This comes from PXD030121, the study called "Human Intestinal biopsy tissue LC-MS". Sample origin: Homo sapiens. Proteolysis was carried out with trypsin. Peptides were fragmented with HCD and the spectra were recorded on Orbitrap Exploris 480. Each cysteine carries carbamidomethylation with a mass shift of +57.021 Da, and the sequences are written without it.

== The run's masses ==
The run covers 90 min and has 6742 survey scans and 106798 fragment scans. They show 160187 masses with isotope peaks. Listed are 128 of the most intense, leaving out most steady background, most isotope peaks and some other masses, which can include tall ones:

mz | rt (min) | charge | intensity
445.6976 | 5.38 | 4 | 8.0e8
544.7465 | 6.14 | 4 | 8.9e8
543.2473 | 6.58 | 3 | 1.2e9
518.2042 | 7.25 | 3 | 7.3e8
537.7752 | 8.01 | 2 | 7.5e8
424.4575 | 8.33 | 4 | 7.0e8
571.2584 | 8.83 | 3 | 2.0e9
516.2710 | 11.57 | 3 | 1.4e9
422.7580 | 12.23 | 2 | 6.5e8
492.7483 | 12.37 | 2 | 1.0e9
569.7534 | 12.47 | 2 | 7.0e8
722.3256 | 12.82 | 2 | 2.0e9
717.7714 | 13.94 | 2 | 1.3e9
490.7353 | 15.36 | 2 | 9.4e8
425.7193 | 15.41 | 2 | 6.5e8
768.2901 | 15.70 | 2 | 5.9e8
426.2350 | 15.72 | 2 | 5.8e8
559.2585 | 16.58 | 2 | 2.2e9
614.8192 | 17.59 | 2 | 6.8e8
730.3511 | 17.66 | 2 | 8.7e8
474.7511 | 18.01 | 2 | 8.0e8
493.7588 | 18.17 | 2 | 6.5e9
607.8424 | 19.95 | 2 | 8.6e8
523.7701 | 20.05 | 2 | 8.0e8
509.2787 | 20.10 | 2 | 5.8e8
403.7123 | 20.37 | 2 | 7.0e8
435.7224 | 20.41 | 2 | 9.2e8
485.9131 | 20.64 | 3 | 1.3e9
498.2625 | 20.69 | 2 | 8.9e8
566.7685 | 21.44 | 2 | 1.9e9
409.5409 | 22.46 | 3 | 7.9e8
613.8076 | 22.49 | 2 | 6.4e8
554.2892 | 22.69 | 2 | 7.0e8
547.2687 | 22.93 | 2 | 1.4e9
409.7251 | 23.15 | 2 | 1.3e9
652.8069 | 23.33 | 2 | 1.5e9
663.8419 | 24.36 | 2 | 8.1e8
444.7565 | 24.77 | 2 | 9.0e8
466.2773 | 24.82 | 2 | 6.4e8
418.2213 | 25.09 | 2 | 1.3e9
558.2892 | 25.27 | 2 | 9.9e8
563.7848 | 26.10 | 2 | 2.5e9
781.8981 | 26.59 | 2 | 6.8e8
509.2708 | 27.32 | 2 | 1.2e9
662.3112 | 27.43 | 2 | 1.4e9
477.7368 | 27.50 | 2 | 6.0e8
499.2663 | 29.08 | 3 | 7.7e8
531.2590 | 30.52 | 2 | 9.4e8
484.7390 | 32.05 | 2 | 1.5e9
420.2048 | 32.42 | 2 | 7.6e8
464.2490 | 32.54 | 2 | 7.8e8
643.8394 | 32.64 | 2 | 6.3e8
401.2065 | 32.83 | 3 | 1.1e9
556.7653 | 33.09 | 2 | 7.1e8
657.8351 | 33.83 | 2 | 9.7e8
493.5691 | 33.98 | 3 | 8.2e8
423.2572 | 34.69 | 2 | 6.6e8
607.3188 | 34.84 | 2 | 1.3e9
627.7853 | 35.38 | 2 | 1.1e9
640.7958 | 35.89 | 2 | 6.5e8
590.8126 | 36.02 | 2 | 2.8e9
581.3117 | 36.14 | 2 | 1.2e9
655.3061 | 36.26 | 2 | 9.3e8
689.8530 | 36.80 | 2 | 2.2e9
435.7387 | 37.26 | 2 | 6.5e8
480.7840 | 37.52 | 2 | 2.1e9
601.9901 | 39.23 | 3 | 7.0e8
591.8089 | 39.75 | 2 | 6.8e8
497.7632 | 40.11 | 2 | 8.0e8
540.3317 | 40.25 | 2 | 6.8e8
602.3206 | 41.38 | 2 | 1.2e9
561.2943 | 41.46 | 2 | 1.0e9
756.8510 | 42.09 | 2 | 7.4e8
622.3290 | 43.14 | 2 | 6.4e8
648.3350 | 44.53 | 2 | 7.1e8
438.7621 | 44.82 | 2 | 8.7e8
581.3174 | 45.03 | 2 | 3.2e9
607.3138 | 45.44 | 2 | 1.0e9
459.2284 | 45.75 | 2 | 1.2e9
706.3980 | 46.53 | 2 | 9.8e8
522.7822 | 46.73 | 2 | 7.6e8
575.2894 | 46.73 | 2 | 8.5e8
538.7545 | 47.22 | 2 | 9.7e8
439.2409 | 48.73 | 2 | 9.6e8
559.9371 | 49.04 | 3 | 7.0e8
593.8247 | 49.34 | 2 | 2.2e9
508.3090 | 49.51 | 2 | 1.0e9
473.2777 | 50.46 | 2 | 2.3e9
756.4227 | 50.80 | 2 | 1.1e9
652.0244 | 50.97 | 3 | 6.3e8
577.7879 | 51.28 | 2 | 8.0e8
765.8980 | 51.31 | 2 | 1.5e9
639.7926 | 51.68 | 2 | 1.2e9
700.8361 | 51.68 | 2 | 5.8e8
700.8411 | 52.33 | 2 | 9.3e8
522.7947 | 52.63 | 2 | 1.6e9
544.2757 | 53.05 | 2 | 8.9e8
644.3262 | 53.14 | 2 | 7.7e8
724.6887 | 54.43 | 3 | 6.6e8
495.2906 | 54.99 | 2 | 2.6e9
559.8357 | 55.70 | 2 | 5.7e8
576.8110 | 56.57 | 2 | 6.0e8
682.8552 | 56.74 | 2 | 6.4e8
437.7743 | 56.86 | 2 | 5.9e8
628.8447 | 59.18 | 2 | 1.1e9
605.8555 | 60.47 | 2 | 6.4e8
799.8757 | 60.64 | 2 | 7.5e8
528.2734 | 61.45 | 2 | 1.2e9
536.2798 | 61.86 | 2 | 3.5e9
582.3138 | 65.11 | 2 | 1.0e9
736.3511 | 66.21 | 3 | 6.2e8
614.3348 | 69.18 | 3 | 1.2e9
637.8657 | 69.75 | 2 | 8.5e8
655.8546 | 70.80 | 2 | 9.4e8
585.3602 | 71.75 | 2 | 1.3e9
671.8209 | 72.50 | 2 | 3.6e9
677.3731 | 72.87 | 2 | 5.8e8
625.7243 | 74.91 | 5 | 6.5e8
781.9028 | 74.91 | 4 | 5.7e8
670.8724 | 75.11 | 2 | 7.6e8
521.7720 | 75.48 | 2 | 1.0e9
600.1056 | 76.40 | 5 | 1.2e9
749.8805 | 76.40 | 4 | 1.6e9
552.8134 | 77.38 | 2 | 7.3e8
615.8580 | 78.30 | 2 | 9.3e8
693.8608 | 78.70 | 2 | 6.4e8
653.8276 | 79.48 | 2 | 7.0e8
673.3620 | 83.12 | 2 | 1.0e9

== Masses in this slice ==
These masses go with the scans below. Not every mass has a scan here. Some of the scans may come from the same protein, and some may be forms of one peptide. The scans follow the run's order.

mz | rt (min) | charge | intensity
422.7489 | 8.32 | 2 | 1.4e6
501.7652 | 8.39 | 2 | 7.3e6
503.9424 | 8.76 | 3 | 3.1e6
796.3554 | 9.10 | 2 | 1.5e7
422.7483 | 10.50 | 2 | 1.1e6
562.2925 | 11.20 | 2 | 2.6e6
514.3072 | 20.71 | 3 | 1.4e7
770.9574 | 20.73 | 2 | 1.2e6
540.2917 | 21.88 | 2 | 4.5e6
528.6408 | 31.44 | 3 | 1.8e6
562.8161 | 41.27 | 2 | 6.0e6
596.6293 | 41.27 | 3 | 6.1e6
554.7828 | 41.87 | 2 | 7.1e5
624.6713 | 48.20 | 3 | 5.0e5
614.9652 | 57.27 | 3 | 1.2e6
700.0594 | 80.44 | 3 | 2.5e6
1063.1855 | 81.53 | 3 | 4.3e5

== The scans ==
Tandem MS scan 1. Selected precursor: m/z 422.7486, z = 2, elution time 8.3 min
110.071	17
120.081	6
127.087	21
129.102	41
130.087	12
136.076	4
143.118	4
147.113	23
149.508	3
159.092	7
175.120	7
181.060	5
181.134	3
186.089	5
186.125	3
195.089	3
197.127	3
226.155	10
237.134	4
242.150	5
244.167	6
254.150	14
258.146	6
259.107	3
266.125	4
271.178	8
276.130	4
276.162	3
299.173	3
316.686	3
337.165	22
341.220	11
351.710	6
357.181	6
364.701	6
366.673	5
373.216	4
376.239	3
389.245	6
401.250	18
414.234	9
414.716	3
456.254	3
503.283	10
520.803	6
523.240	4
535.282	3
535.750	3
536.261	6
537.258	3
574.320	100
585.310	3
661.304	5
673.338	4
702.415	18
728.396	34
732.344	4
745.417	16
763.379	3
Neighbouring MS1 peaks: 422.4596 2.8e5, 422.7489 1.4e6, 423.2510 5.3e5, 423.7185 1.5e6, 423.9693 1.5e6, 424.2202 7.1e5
Peptide call: VK[+43.0058]ANLEK - 0.80 or [+43.0058]-VKANLEK - 0.05
Source protein: Myosin-9 (MYH9, P35579)
Ion assignments for the first candidate: 147.113 [y1 +K]; 389.245 [y3 +LE]; 503.283 [y4 +N]; 574.320 [y5 +A]; 745.417 [y6 +K[+43.0058]]; 373.216 [y6^2+]; 271.178 [b2 +VK[+43.0058]]; 456.254 [b4 +AN]; 129.102 [y1-H2O]; 130.087 [y1-NH3]; 258.146 [y2-H2O]; 728.396 [y6-NH3]; 364.701 [y6-NH3^2+]; 254.150 [b2-NH3]; 414.234 [parent-NH3^2+]; 186.089 [int AN]; 299.173 [int ANL]

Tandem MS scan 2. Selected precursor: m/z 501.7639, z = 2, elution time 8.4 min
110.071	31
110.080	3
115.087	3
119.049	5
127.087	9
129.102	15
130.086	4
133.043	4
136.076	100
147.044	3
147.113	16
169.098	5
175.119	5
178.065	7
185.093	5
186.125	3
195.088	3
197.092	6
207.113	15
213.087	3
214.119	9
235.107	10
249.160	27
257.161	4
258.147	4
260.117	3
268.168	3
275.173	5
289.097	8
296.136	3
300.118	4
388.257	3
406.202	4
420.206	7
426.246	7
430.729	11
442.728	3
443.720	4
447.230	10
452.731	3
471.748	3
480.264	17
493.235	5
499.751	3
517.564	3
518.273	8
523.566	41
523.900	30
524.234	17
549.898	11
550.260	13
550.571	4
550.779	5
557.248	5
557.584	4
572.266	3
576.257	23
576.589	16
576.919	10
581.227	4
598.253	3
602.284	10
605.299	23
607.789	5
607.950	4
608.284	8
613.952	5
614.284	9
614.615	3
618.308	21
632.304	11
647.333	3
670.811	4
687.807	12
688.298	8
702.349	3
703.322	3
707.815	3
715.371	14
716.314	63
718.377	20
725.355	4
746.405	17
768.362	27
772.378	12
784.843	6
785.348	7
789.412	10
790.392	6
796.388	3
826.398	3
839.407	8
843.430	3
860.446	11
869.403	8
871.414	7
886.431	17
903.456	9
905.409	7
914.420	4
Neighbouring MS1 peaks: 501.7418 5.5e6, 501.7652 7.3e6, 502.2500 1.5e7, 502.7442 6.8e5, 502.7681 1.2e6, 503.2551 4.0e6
Peptide call: VNK[+43.0058]DDIQK - 0.40
Source protein: Myosin-9 (MYH9, P35579) (or a close relative), if the peptide is right
Ion assignments: 147.113 [y1 +K]; 275.173 [y2 +Q]; 388.257 [y3 +I]; 618.308 [y5 +DD]; 789.412 [y6 +K[+43.0058]]; 903.456 [y7 +N]; 214.119 [b2 +VN]; 129.102 [y1-H2O]; 130.086 [y1-NH3]; 257.161 [y2-H2O]; 258.147 [y2-NH3]; 772.378 [y6-NH3]; 886.431 [y7-NH3]; 443.720 [y7-NH3^2+]; 197.092 [b2-NH3]; 598.253 [b5-NH3]; 420.206 [b7-NH3^2+]; 186.125 [a2]

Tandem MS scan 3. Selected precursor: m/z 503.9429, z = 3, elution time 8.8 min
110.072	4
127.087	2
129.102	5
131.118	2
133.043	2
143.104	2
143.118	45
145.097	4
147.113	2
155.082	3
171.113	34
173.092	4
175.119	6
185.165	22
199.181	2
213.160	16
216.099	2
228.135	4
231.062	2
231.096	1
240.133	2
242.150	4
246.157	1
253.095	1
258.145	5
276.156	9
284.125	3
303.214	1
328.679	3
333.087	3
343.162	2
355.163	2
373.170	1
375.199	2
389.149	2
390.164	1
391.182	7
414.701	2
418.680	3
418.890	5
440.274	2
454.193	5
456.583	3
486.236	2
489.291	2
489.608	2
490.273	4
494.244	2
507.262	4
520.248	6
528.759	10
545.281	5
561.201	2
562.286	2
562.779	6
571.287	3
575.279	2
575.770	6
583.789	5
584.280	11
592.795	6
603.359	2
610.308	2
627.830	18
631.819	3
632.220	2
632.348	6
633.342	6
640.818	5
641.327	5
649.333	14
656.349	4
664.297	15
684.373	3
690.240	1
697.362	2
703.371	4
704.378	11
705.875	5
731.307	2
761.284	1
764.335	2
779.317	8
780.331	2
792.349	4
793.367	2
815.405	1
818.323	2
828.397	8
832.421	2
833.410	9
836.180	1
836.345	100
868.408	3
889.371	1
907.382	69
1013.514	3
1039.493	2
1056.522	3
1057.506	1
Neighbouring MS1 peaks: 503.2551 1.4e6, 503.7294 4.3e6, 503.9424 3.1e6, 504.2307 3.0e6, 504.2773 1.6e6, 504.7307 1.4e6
Peptide call: VLLQGK[+43.0058]GDSEHKR - 0.85
Source protein: Myosin-9 (MYH9, P35579)
Ion assignments: 175.119 [y1 +R]; 303.214 [y2 +K]; 440.274 [y3 +H]; 656.349 [y5 +SE]; 328.679 [y5^2+]; 828.397 [y7 +GD]; 414.701 [y7^2+]; 1056.522 [y9 +GK[+43.0058]]; 528.759 [y9^2+]; 592.795 [y10^2+ +Q]; 649.333 [y11^2+ +L]; 705.875 [y12^2+ +L]; 213.160 [b2 +VL]; 276.156 [y4-H2O^2+]; 1039.493 [y9-NH3]; 520.248 [y9-NH3^2+]; 583.789 [y10-H2O^2+]; 584.280 [y10-NH3^2+]; 640.818 [y11-NH3^2+]; 697.362 [y12-NH3^2+]; 185.165 [a2]; 110.072 [imm. H]

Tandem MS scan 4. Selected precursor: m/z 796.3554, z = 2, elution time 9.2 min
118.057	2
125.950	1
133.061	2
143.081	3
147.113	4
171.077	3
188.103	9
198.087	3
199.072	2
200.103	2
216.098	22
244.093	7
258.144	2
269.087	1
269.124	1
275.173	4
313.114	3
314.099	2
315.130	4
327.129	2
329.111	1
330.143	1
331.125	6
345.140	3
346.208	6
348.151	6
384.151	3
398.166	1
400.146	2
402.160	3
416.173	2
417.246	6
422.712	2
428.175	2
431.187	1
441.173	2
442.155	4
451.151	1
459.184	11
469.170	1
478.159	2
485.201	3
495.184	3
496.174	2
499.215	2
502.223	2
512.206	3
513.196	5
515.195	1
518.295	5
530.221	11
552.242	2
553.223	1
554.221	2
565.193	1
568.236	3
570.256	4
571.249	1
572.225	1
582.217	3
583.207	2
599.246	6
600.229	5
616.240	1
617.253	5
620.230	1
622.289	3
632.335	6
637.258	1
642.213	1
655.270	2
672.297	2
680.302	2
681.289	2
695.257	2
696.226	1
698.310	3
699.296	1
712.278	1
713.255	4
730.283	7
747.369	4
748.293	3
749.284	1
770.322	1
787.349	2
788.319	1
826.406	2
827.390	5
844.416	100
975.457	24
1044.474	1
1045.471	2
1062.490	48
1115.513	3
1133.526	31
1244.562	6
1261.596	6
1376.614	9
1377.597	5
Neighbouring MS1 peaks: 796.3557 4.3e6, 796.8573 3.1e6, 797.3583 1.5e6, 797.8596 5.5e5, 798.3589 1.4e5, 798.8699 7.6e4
Peptide call: NTDQASMPDNTAAQK - 0.99
Source protein: Myosin-9 (MYH9, P35579) (or a close relative)
Ion assignments: 147.113 [y1 +K]; 275.173 [y2 +Q]; 346.208 [y3 +A]; 417.246 [y4 +A]; 518.295 [y5 +T]; 632.335 [y6 +N]; 747.369 [y7 +D]; 844.416 [y8 +P]; 422.712 [y8^2+]; 975.457 [y9 +M]; 1062.490 [y10 +S]; 1133.526 [y11 +A]; 1261.596 [y12 +Q]; 1376.614 [y13 +D]; 216.098 [b2 +NT]; 331.125 [b3 +D]; 459.184 [b4 +Q]; 530.221 [b5 +A]; 617.253 [b6 +S]; 748.293 [b7 +M]; 258.144 [y2-NH3]; 826.406 [y8-H2O]; 827.390 [y8-NH3]; 1044.474 [y10-H2O]; 1045.471 [y10-NH3]; 1115.513 [y11-H2O]; 1244.562 [y12-NH3]; 622.289 [y12-H2O^2+]; 680.302 [y13-NH3^2+]; 198.087 [b2-H2O]; 199.072 [b2-NH3]; 313.114 [b3-H2O]; 314.099 [b3-NH3]; 441.173 [b4-H2O]; 442.155 [b4-NH3]; 512.206 [b5-H2O]; 513.196 [b5-NH3]; 599.246 [b6-H2O]; 600.229 [b6-NH3]; 730.283 [b7-H2O]; 188.103 [a2]; 431.187 [a4]; 502.223 [a5]; 787.349 [parent-H2O^2+]; 143.081 [int AA]; 200.103 [int QA]; 244.093 [int DQ]; 315.130 [int DQA]; 327.129 [int PDN]; 345.140 [int TDQ]; 402.160 [int DQAS]; 428.175 [int PDNT]; 499.215 [int PDNTA]; 570.256 [int PDNTAA]

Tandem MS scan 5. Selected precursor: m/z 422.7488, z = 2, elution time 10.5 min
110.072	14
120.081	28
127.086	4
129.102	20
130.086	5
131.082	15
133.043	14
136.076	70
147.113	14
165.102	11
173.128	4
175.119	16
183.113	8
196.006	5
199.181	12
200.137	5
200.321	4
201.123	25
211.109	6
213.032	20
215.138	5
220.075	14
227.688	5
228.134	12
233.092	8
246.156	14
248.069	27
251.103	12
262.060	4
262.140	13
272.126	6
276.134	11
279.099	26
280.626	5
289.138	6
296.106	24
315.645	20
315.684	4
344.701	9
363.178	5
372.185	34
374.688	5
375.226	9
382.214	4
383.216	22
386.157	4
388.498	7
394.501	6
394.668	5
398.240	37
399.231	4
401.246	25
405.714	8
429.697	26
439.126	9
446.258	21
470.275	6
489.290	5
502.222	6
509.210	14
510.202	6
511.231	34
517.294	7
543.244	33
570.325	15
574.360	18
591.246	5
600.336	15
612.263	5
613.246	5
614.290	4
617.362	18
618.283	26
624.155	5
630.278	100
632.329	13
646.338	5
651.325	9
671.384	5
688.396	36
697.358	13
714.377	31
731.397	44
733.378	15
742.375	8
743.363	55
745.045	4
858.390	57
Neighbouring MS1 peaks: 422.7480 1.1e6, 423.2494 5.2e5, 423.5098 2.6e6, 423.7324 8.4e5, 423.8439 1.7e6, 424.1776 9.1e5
Peptide call: INK[+43.0058]ALDK - 0.90
Source protein: Myosin-9 (MYH9, P35579)
Ion assignments: 147.113 [y1 +K]; 262.140 [y2 +D]; 375.226 [y3 +L]; 446.258 [y4 +A]; 617.362 [y5 +K[+43.0058]]; 731.397 [y6 +N]; 228.134 [b2 +IN]; 399.231 [b3 +K[+43.0058]]; 470.275 [b4 +A]; 129.102 [y1-H2O]; 130.086 [y1-NH3]; 600.336 [y5-NH3]; 714.377 [y6-NH3]; 211.109 [b2-NH3]; 382.214 [b3-NH3]; 200.137 [a2]

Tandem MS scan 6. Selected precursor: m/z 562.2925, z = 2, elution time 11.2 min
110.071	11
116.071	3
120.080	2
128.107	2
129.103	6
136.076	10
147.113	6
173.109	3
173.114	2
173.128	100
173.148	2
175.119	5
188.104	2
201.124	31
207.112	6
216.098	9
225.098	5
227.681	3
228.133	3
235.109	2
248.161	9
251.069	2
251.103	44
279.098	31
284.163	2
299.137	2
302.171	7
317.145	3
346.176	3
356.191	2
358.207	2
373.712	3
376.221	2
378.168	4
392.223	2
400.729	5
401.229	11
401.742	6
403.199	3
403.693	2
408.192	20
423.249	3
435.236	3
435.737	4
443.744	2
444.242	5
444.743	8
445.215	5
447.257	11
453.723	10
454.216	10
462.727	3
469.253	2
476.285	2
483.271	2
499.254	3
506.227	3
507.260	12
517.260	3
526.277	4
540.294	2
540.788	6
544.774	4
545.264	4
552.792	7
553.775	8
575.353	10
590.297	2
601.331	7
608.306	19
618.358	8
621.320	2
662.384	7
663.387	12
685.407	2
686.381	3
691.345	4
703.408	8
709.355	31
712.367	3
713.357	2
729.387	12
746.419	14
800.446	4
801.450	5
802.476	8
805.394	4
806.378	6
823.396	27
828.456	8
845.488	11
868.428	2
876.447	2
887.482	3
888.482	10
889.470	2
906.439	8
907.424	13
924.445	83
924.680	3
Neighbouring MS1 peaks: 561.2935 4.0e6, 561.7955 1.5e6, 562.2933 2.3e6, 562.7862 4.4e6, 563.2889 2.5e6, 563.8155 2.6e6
Peptide call: DYVQK[+43.0058]AQTK - 0.90
Source protein: Myosin-9 (MYH9, P35579) (or a close relative)
Ion assignments: 147.113 [y1 +K]; 248.161 [y2 +T]; 376.221 [y3 +Q]; 447.257 [y4 +A]; 618.358 [y5 +K[+43.0058]]; 746.419 [y6 +Q]; 373.712 [y6^2+]; 845.488 [y7 +V]; 423.249 [y7^2+]; 279.098 [b2 +DY]; 378.168 [b3 +V]; 506.227 [b4 +Q]; 129.103 [y1-H2O]; 358.207 [y3-H2O]; 601.331 [y5-NH3]; 729.387 [y6-NH3]; 828.456 [y7-NH3]; 251.103 [a2]; 553.775 [parent-NH3^2+]; 136.076 [imm. Y]

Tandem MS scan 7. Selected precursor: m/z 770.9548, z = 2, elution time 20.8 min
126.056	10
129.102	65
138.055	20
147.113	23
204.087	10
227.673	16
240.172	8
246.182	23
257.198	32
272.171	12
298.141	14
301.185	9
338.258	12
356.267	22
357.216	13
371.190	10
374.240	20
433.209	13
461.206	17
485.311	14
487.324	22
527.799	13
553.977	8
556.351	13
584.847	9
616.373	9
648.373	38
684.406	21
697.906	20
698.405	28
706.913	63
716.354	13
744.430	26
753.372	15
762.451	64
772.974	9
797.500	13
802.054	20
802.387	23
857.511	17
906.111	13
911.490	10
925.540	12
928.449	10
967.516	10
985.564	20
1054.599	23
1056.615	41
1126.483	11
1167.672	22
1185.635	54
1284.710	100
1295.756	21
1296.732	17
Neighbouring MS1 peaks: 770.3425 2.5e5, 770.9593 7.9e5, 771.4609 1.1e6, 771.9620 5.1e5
Peptide call: KKVEAQLQELQVK - 0.99
Source protein: Myosin-9 (MYH9, P35579)
Ion assignments: 147.113 [y1 +K]; 246.182 [y2 +V]; 374.240 [y3 +Q]; 487.324 [y4 +L]; 616.373 [y5 +E]; 744.430 [y6 +Q]; 857.511 [y7 +L]; 985.564 [y8 +Q]; 1056.615 [y9 +A]; 1185.635 [y10 +E]; 1284.710 [y11 +V]; 706.913 [y12^2+ +K]; 257.198 [b2 +KK]; 356.267 [b3 +V]; 485.311 [b4 +E]; 556.351 [b5 +A]; 684.406 [b6 +Q]; 797.500 [b7 +L]; 925.540 [b8 +Q]; 1054.599 [b9 +E]; 527.799 [b9^2+]; 1167.672 [b10 +L]; 648.373 [b11^2+ +Q]; 697.906 [b12^2+ +V]; 129.102 [y1-H2O]; 357.216 [y3-NH3]; 698.405 [y12-NH3^2+]; 240.172 [b2-NH3]; 338.258 [b3-H2O]; 762.451 [parent-NH3^2+]

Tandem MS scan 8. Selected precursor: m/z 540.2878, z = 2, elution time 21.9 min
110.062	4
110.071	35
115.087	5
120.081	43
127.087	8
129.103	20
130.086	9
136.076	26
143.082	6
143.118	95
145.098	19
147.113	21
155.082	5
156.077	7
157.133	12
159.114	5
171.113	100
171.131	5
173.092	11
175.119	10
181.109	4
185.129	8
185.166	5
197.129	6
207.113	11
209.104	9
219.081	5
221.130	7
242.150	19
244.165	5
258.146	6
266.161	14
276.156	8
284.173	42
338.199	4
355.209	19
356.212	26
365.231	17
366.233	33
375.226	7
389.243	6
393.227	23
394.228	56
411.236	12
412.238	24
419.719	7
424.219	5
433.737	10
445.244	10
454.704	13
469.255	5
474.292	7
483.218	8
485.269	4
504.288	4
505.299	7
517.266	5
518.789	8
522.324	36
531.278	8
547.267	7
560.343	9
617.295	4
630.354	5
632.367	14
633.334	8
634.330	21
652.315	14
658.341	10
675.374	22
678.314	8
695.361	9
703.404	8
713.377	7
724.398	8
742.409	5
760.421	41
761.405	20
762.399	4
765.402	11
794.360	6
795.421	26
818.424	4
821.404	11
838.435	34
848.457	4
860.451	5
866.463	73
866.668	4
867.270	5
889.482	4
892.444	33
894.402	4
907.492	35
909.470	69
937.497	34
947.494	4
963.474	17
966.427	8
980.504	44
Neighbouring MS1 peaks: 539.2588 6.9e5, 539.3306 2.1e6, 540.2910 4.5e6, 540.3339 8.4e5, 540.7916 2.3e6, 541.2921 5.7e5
Peptide call: VAAYDK[+43.0058]LEK - 0.90
Source protein: Myosin-9 (MYH9, P35579)
Ion assignments: 147.113 [y1 +K]; 276.156 [y2 +E]; 389.243 [y3 +L]; 560.343 [y4 +K[+43.0058]]; 675.374 [y5 +D]; 838.435 [y6 +Y]; 419.719 [y6^2+]; 909.470 [y7 +A]; 980.504 [y8 +A]; 171.113 [b2 +VA]; 242.150 [b3 +A]; 129.103 [y1-H2O]; 130.086 [y1-NH3]; 258.146 [y2-H2O]; 658.341 [y5-NH3]; 821.404 [y6-NH3]; 892.444 [y7-NH3]; 963.474 [y8-NH3]; 143.118 [a2]; 136.076 [imm. Y]

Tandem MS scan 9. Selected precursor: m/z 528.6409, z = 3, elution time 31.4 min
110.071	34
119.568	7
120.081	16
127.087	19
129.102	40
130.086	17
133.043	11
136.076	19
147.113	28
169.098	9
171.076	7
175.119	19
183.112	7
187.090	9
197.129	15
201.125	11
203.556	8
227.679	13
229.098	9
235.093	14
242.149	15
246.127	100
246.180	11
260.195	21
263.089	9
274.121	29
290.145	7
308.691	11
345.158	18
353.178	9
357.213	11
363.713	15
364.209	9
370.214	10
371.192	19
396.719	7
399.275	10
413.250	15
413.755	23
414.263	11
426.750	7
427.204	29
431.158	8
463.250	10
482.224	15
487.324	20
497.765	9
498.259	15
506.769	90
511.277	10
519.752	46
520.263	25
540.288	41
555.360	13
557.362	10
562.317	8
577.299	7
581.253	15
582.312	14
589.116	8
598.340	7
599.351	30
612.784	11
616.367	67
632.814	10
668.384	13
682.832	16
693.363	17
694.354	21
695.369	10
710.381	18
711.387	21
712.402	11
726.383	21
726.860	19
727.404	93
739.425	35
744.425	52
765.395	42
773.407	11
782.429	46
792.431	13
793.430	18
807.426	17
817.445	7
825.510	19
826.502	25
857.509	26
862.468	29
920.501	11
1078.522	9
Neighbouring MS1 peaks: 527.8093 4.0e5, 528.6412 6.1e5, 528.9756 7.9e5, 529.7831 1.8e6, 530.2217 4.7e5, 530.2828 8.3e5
Relative to scan 7, the neutral mass is about 43.01 Da heavier. Shared peaks include scan 7's y1, y2, y4, y5, y6 and y7. Shifted by that mass: that scan's b3 to 399.275, b5 to 599.351, b6 to 727.404.
Peptide call: K[+43.0058]KVEAQLQELQVK - 0.50 or KK[+43.0058]VEAQLQELQVK - 0.35
Source protein: Myosin-9 (MYH9, P35579)
Ion assignments for the first candidate: 147.113 [y1 +K]; 246.180 [y2 +V]; 487.324 [y4 +LQ]; 616.367 [y5 +E]; 308.691 [y5^2+]; 744.425 [y6 +Q]; 857.509 [y7 +L]; 399.275 [b3 +K[+43.0058]KV]; 599.351 [b5 +EA]; 727.404 [b6 +Q]; 364.209 [b6^2+]; 129.102 [y1-H2O]; 130.086 [y1-NH3]; 357.213 [y3-NH3]; 363.713 [y6-H2O^2+]; 710.381 [b6-NH3]; 371.192 [int LQE]

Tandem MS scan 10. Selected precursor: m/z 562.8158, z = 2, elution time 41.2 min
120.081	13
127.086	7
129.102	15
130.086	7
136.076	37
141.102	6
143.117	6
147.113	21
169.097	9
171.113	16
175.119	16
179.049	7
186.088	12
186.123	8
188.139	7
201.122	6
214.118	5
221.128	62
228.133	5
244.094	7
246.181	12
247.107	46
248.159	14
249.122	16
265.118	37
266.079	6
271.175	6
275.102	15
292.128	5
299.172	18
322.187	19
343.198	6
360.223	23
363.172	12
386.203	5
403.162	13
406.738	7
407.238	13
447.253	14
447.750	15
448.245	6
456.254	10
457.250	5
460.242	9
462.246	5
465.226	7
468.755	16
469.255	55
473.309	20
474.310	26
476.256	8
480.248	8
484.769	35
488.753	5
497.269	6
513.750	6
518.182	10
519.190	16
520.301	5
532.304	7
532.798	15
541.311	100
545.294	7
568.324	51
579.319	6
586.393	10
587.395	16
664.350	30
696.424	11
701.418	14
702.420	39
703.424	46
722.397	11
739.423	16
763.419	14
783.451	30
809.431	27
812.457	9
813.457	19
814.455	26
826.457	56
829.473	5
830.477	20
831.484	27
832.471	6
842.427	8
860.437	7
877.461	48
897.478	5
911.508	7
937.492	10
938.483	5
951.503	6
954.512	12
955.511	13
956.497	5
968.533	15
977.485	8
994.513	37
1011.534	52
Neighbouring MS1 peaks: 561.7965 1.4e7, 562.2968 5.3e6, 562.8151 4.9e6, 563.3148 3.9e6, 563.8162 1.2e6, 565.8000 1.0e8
Peptide call: IGQSK[+43.0058]VFFR - 0.90
Source protein: Myosin-9 (MYH9, P35579)
Ion assignments: 175.119 [y1 +R]; 322.187 [y2 +F]; 469.255 [y3 +F]; 568.324 [y4 +V]; 739.423 [y5 +K[+43.0058]]; 826.457 [y6 +S]; 954.512 [y7 +Q]; 1011.534 [y8 +G]; 171.113 [b2 +IG]; 299.172 [b3 +Q]; 386.203 [b4 +S]; 722.397 [y5-NH3]; 809.431 [y6-NH3]; 937.492 [y7-NH3]; 468.755 [y7-H2O^2+]; 994.513 [y8-NH3]; 497.269 [y8-H2O^2+]; 143.117 [a2]; 271.175 [a3]; 120.081 [imm. F]; 955.511 [y7 isotope]

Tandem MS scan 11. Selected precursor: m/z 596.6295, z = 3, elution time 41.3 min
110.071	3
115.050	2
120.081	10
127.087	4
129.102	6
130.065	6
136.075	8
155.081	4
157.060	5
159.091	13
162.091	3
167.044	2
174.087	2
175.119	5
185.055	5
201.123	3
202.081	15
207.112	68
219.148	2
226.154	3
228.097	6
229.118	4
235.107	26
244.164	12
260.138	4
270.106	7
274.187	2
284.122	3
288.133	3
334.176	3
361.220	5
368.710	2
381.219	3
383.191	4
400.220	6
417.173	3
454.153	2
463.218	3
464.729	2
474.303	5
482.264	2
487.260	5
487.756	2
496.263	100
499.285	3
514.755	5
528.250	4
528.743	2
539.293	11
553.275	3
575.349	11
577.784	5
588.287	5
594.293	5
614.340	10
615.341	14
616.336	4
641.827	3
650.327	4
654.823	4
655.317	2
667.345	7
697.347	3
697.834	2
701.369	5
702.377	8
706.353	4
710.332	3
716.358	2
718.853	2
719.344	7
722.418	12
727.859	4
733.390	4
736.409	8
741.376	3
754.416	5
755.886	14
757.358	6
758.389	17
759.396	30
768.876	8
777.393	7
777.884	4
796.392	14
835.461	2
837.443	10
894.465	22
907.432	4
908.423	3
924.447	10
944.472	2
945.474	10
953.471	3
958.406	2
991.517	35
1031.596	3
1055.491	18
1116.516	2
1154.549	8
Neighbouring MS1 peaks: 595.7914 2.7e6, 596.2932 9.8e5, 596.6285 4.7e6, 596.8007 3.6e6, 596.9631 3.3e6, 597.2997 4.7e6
Peptide call: SFVEK[+43.0058]VMQEQGTHPK - 0.85
Source protein: Myosin-9 (MYH9, P35579)
Ion assignments: 244.164 [y2 +PK]; 381.219 [y3 +H]; 482.264 [y4 +T]; 539.293 [y5 +G]; 667.345 [y6 +Q]; 796.392 [y7 +E]; 924.447 [y8 +Q]; 1055.491 [y9 +M]; 528.250 [y9^2+]; 1154.549 [y10 +V]; 577.784 [y10^2+]; 727.859 [y12^2+ +EK[+43.0058]]; 777.393 [y13^2+ +V]; 235.107 [b2 +SF]; 334.176 [b3 +V]; 463.218 [b4 +E]; 733.390 [b6 +K[+43.0058]V]; 129.102 [y1-H2O]; 226.154 [y2-H2O]; 650.327 [y6-NH3]; 907.432 [y8-NH3]; 654.823 [y11-NH3^2+]; 718.853 [y12-H2O^2+]; 719.344 [y12-NH3^2+]; 768.876 [y13-NH3^2+]; 716.358 [b6-NH3]; 207.112 [a2]; 400.220 [int VEK[+43.0058]]; 499.285 [int VEK[+43.0058]V]; 110.071 [imm. H]; 120.081 [imm. F]

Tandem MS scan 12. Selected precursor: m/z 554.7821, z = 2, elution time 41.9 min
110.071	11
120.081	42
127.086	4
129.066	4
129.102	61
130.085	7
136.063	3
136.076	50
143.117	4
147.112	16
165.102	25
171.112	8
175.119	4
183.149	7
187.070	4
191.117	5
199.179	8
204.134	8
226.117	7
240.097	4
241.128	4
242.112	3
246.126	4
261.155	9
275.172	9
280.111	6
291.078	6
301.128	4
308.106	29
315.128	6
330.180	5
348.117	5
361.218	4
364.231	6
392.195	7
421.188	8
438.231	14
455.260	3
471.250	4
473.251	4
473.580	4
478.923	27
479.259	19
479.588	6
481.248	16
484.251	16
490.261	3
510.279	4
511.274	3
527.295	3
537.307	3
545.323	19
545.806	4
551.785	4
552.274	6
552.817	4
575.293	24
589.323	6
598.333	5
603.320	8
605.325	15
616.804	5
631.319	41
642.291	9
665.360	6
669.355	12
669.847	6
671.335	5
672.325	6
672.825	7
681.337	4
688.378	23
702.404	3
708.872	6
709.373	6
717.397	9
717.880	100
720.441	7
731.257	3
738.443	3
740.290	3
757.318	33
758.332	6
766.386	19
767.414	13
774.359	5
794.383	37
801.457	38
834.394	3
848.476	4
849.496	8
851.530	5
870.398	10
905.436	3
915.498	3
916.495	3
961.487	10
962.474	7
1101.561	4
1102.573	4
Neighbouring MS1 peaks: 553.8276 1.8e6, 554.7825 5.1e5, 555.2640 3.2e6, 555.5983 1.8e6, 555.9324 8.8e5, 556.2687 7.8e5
Peptide call: FCIIHYAGK - 0.99
Source protein: Myosin-9 (MYH9, P35579) (or a close relative)
Ion assignments: 147.112 [y1 +K]; 204.134 [y2 +G]; 275.172 [y3 +A]; 438.231 [y4 +Y]; 575.293 [y5 +H]; 688.378 [y6 +I]; 801.457 [y7 +I]; 961.487 [y8 +C]; 481.248 [y8^2+]; 308.106 [b2 +FC]; 421.188 [b3 +I]; 671.335 [b5 +IH]; 834.394 [b6 +Y]; 905.436 [b7 +A]; 129.102 [y1-H2O]; 130.085 [y1-NH3]; 280.111 [a2]; 364.231 [int IIH]; 527.295 [int IIHY]; 110.071 [imm. H]; 120.081 [imm. F]; 136.076 [imm. Y]

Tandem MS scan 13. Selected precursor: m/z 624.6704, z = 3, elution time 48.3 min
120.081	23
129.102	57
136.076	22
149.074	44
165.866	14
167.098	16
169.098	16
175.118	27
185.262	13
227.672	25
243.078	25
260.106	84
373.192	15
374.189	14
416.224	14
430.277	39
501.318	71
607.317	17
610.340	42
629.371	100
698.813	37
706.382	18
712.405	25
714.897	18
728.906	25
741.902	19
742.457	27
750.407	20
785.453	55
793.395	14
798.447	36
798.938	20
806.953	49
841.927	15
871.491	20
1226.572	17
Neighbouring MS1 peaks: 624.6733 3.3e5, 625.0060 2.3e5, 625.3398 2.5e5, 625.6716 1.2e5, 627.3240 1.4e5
Peptide call: MQLAK[+43.0058]KEEELQAALAR - 0.50 or MQLAKK[+43.0058]EEELQAALAR - 0.40
Source protein: Myosin-9 (MYH9, P35579) (or a close relative)
Ion assignments for the first candidate: 175.118 [y1 +R]; 430.277 [y4 +ALA]; 501.318 [y5 +A]; 629.371 [y6 +Q]; 742.457 [y7 +L]; 871.491 [y8 +E]; 714.897 [y12^2+]; 750.407 [y13^2+ +A]; 806.953 [y14^2+ +L]; 260.106 [b2 +MQ]; 373.192 [b3 +L]; 706.382 [y12-NH3^2+]; 741.902 [y13-NH3^2+]; 798.447 [y14-NH3^2+]; 243.078 [b2-NH3]

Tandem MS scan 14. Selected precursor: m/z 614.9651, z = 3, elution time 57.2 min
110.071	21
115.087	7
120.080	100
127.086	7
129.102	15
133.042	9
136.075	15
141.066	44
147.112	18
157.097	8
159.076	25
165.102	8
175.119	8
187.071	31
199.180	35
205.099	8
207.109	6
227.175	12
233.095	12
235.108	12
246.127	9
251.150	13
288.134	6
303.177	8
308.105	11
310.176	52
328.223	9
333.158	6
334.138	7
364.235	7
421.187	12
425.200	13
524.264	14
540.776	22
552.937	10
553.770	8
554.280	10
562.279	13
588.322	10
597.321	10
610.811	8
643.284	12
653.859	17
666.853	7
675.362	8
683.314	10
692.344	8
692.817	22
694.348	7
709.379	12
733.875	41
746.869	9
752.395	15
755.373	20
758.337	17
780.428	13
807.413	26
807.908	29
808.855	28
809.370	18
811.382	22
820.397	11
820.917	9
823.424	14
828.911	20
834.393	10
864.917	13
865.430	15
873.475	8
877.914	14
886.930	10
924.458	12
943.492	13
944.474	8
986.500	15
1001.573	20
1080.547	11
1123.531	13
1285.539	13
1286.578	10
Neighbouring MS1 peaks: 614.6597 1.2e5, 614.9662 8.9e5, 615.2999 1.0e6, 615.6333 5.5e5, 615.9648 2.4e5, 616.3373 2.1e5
Peptide call: ADFCIIHYAGK[+43.0058]VDYK - 0.80
Source protein: Myosin-9 (MYH9, P35579) (or a close relative), if the peptide is right
Ion assignments: 147.112 [y1 +K]; 310.176 [y2 +Y]; 425.200 [y3 +D]; 524.264 [y4 +V]; 752.395 [y6 +GK[+43.0058]]; 823.424 [y7 +A]; 986.500 [y8 +Y]; 1123.531 [y9 +H]; 562.279 [y9^2+]; 675.362 [y11^2+ +II]; 755.373 [y12^2+ +C]; 828.911 [y13^2+ +F]; 187.071 [b2 +AD]; 334.138 [b3 +F]; 129.102 [y1-H2O]; 553.770 [y9-NH3^2+]; 666.853 [y11-NH3^2+]; 746.869 [y12-NH3^2+]; 820.397 [y13-NH3^2+]; 877.914 [y14-NH3^2+]; 159.076 [a2]; 364.235 [int IIH]; 421.187 [int FCI]; 110.071 [imm. H]; 120.080 [imm. F]; 133.042 [imm. C(cam)]; 136.075 [imm. Y]

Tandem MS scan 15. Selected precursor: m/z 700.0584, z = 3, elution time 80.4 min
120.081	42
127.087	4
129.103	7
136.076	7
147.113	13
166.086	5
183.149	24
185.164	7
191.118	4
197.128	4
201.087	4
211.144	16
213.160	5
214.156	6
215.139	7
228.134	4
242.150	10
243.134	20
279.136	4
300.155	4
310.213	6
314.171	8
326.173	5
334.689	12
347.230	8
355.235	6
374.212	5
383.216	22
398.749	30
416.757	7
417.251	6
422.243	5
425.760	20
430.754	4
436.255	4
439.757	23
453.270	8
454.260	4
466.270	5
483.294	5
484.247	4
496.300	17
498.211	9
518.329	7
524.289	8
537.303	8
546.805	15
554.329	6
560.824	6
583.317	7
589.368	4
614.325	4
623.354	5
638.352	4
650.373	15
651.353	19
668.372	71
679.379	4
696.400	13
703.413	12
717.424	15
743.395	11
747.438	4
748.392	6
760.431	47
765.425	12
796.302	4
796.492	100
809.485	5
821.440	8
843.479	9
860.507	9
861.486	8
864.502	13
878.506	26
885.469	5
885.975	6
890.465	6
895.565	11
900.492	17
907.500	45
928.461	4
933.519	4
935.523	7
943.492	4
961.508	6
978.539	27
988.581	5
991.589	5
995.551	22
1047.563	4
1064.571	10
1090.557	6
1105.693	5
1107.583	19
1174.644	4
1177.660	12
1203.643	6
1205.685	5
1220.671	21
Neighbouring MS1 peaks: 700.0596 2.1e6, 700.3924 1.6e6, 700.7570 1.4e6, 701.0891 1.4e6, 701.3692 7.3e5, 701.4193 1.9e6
Peptide call: QLLQANPILEAFGNAK[+43.0058]TVK - 0.90
Source protein: Myosin-9 (MYH9, P35579) (or a close relative)
Ion assignments: 147.113 [y1 +K]; 347.230 [y3 +TV]; 518.329 [y4 +K[+43.0058]]; 589.368 [y5 +A]; 703.413 [y6 +N]; 760.431 [y7 +G]; 907.500 [y8 +F]; 454.260 [y8^2+]; 978.539 [y9 +A]; 1107.583 [y10 +E]; 1220.671 [y11 +L]; 242.150 [b2 +QL]; 355.235 [b3 +L]; 483.294 [b4 +Q]; 554.329 [b5 +A]; 668.372 [b6 +N]; 765.425 [b7 +P]; 878.506 [b8 +I]; 991.589 [b9 +L]; 129.103 [y1-H2O]; 890.465 [y8-NH3]; 961.508 [y9-NH3]; 1090.557 [y10-NH3]; 1203.643 [y11-NH3]; 466.270 [b4-NH3]; 537.303 [b5-NH3]; 651.353 [b6-NH3]; 748.392 [b7-NH3]; 860.507 [b8-H2O]; 861.486 [b8-NH3]; 1174.644 [b11-NH3]; 214.156 [a2]; 183.149 [int PI-CO]; 201.087 [int EA]; 211.144 [int PI]; 215.139 [int LE-CO]; 243.134 [int LE]; 314.171 [int LEA]; 453.270 [int PILE]; 120.081 [imm. F]

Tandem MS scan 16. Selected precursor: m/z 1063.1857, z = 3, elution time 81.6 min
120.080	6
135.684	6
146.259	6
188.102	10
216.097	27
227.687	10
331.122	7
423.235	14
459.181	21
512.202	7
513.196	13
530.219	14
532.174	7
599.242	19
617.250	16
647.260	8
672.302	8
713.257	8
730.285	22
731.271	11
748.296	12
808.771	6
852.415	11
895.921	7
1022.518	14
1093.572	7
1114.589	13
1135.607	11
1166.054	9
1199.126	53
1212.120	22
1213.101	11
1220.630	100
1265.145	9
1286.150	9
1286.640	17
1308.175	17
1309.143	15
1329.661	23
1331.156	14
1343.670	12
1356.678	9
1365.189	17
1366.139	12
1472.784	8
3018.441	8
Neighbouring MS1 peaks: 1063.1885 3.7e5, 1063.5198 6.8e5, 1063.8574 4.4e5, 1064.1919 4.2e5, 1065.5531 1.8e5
Peptide call: NTDQASMPDNTAAQK[+43.0058]VSHLLGINVTDFTR - 0.35
Source protein: Myosin-9 (MYH9, P35579), if the peptide is right
Ion assignments: 423.235 [y3 +FTR]; 852.415 [y7]; 1022.518 [y9 +GI]; 1135.607 [y10 +L]; 1472.784 [y13 +SHL]; 1114.589 [y20^2+]; 1220.630 [y22^2+ +PD]; 1286.150 [y23^2+ +M]; 1329.661 [y24^2+ +S]; 1365.189 [y25^2+ +A]; 216.097 [b2 +NT]; 331.122 [b3 +D]; 459.181 [b4 +Q]; 530.219 [b5 +A]; 617.250 [b6 +S]; 748.296 [b7 +M]; 1212.120 [y22-NH3^2+]; 1356.678 [y25-NH3^2+]; 512.202 [b5-H2O]; 513.196 [b5-NH3]; 599.242 [b6-H2O]; 730.285 [b7-H2O]; 731.271 [b7-NH3]; 188.102 [a2]; 120.080 [imm. F]

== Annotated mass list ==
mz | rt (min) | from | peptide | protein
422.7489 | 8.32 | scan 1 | VK[+43.0058]ANLEK (site uncertain) | MYH9
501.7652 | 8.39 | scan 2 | VNK[+43.0058]DDIQK (only a guess) | MYH9 (or a close relative), if the peptide is right
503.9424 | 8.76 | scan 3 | VLLQGK[+43.0058]GDSEHKR | MYH9
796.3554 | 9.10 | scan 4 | NTDQASMPDNTAAQK | MYH9 (or a close relative)
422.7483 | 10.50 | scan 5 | INK[+43.0058]ALDK | MYH9
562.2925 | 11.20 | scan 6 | DYVQK[+43.0058]AQTK | MYH9 (or a close relative)
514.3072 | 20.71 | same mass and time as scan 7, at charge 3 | KKVEAQLQELQVK | MYH9
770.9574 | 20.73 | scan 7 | KKVEAQLQELQVK | MYH9
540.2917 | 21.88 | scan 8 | VAAYDK[+43.0058]LEK | MYH9
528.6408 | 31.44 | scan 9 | K[+43.0058]KVEAQLQELQVK (site uncertain) | MYH9
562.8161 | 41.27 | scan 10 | IGQSK[+43.0058]VFFR | MYH9
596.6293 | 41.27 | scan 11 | SFVEK[+43.0058]VMQEQGTHPK | MYH9
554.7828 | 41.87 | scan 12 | FCIIHYAGK | MYH9 (or a close relative)
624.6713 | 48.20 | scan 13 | MQLAK[+43.0058]KEEELQAALAR (site uncertain) | MYH9 (or a close relative)
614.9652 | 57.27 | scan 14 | ADFCIIHYAGK[+43.0058]VDYK (uncertain) | MYH9 (or a close relative), if the peptide is right
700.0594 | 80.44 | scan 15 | QLLQANPILEAFGNAK[+43.0058]TVK | MYH9 (or a close relative)
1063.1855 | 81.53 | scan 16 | NTDQASMPDNTAAQK[+43.0058]VSHLLGINVTDFTR (only a guess) | MYH9, if the peptide is right

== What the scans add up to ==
- Scans 1, 3, 4, 5, 6, 7, 8, 9, 10, 11, 12, 13 and 15: 12 peptides of Myosin-9 (MYH9, P35579). These scans cover residues 210-228, 359-373, 399-407, 433-439, 541-555, 568-576, 756-764, 1076-1091, 1211-1217, 1235-1260 and 1405-1413 of its 1960 residues. 5 of the peptides could also come from a close relative. Scans 2, 14 and 16 may belong here too.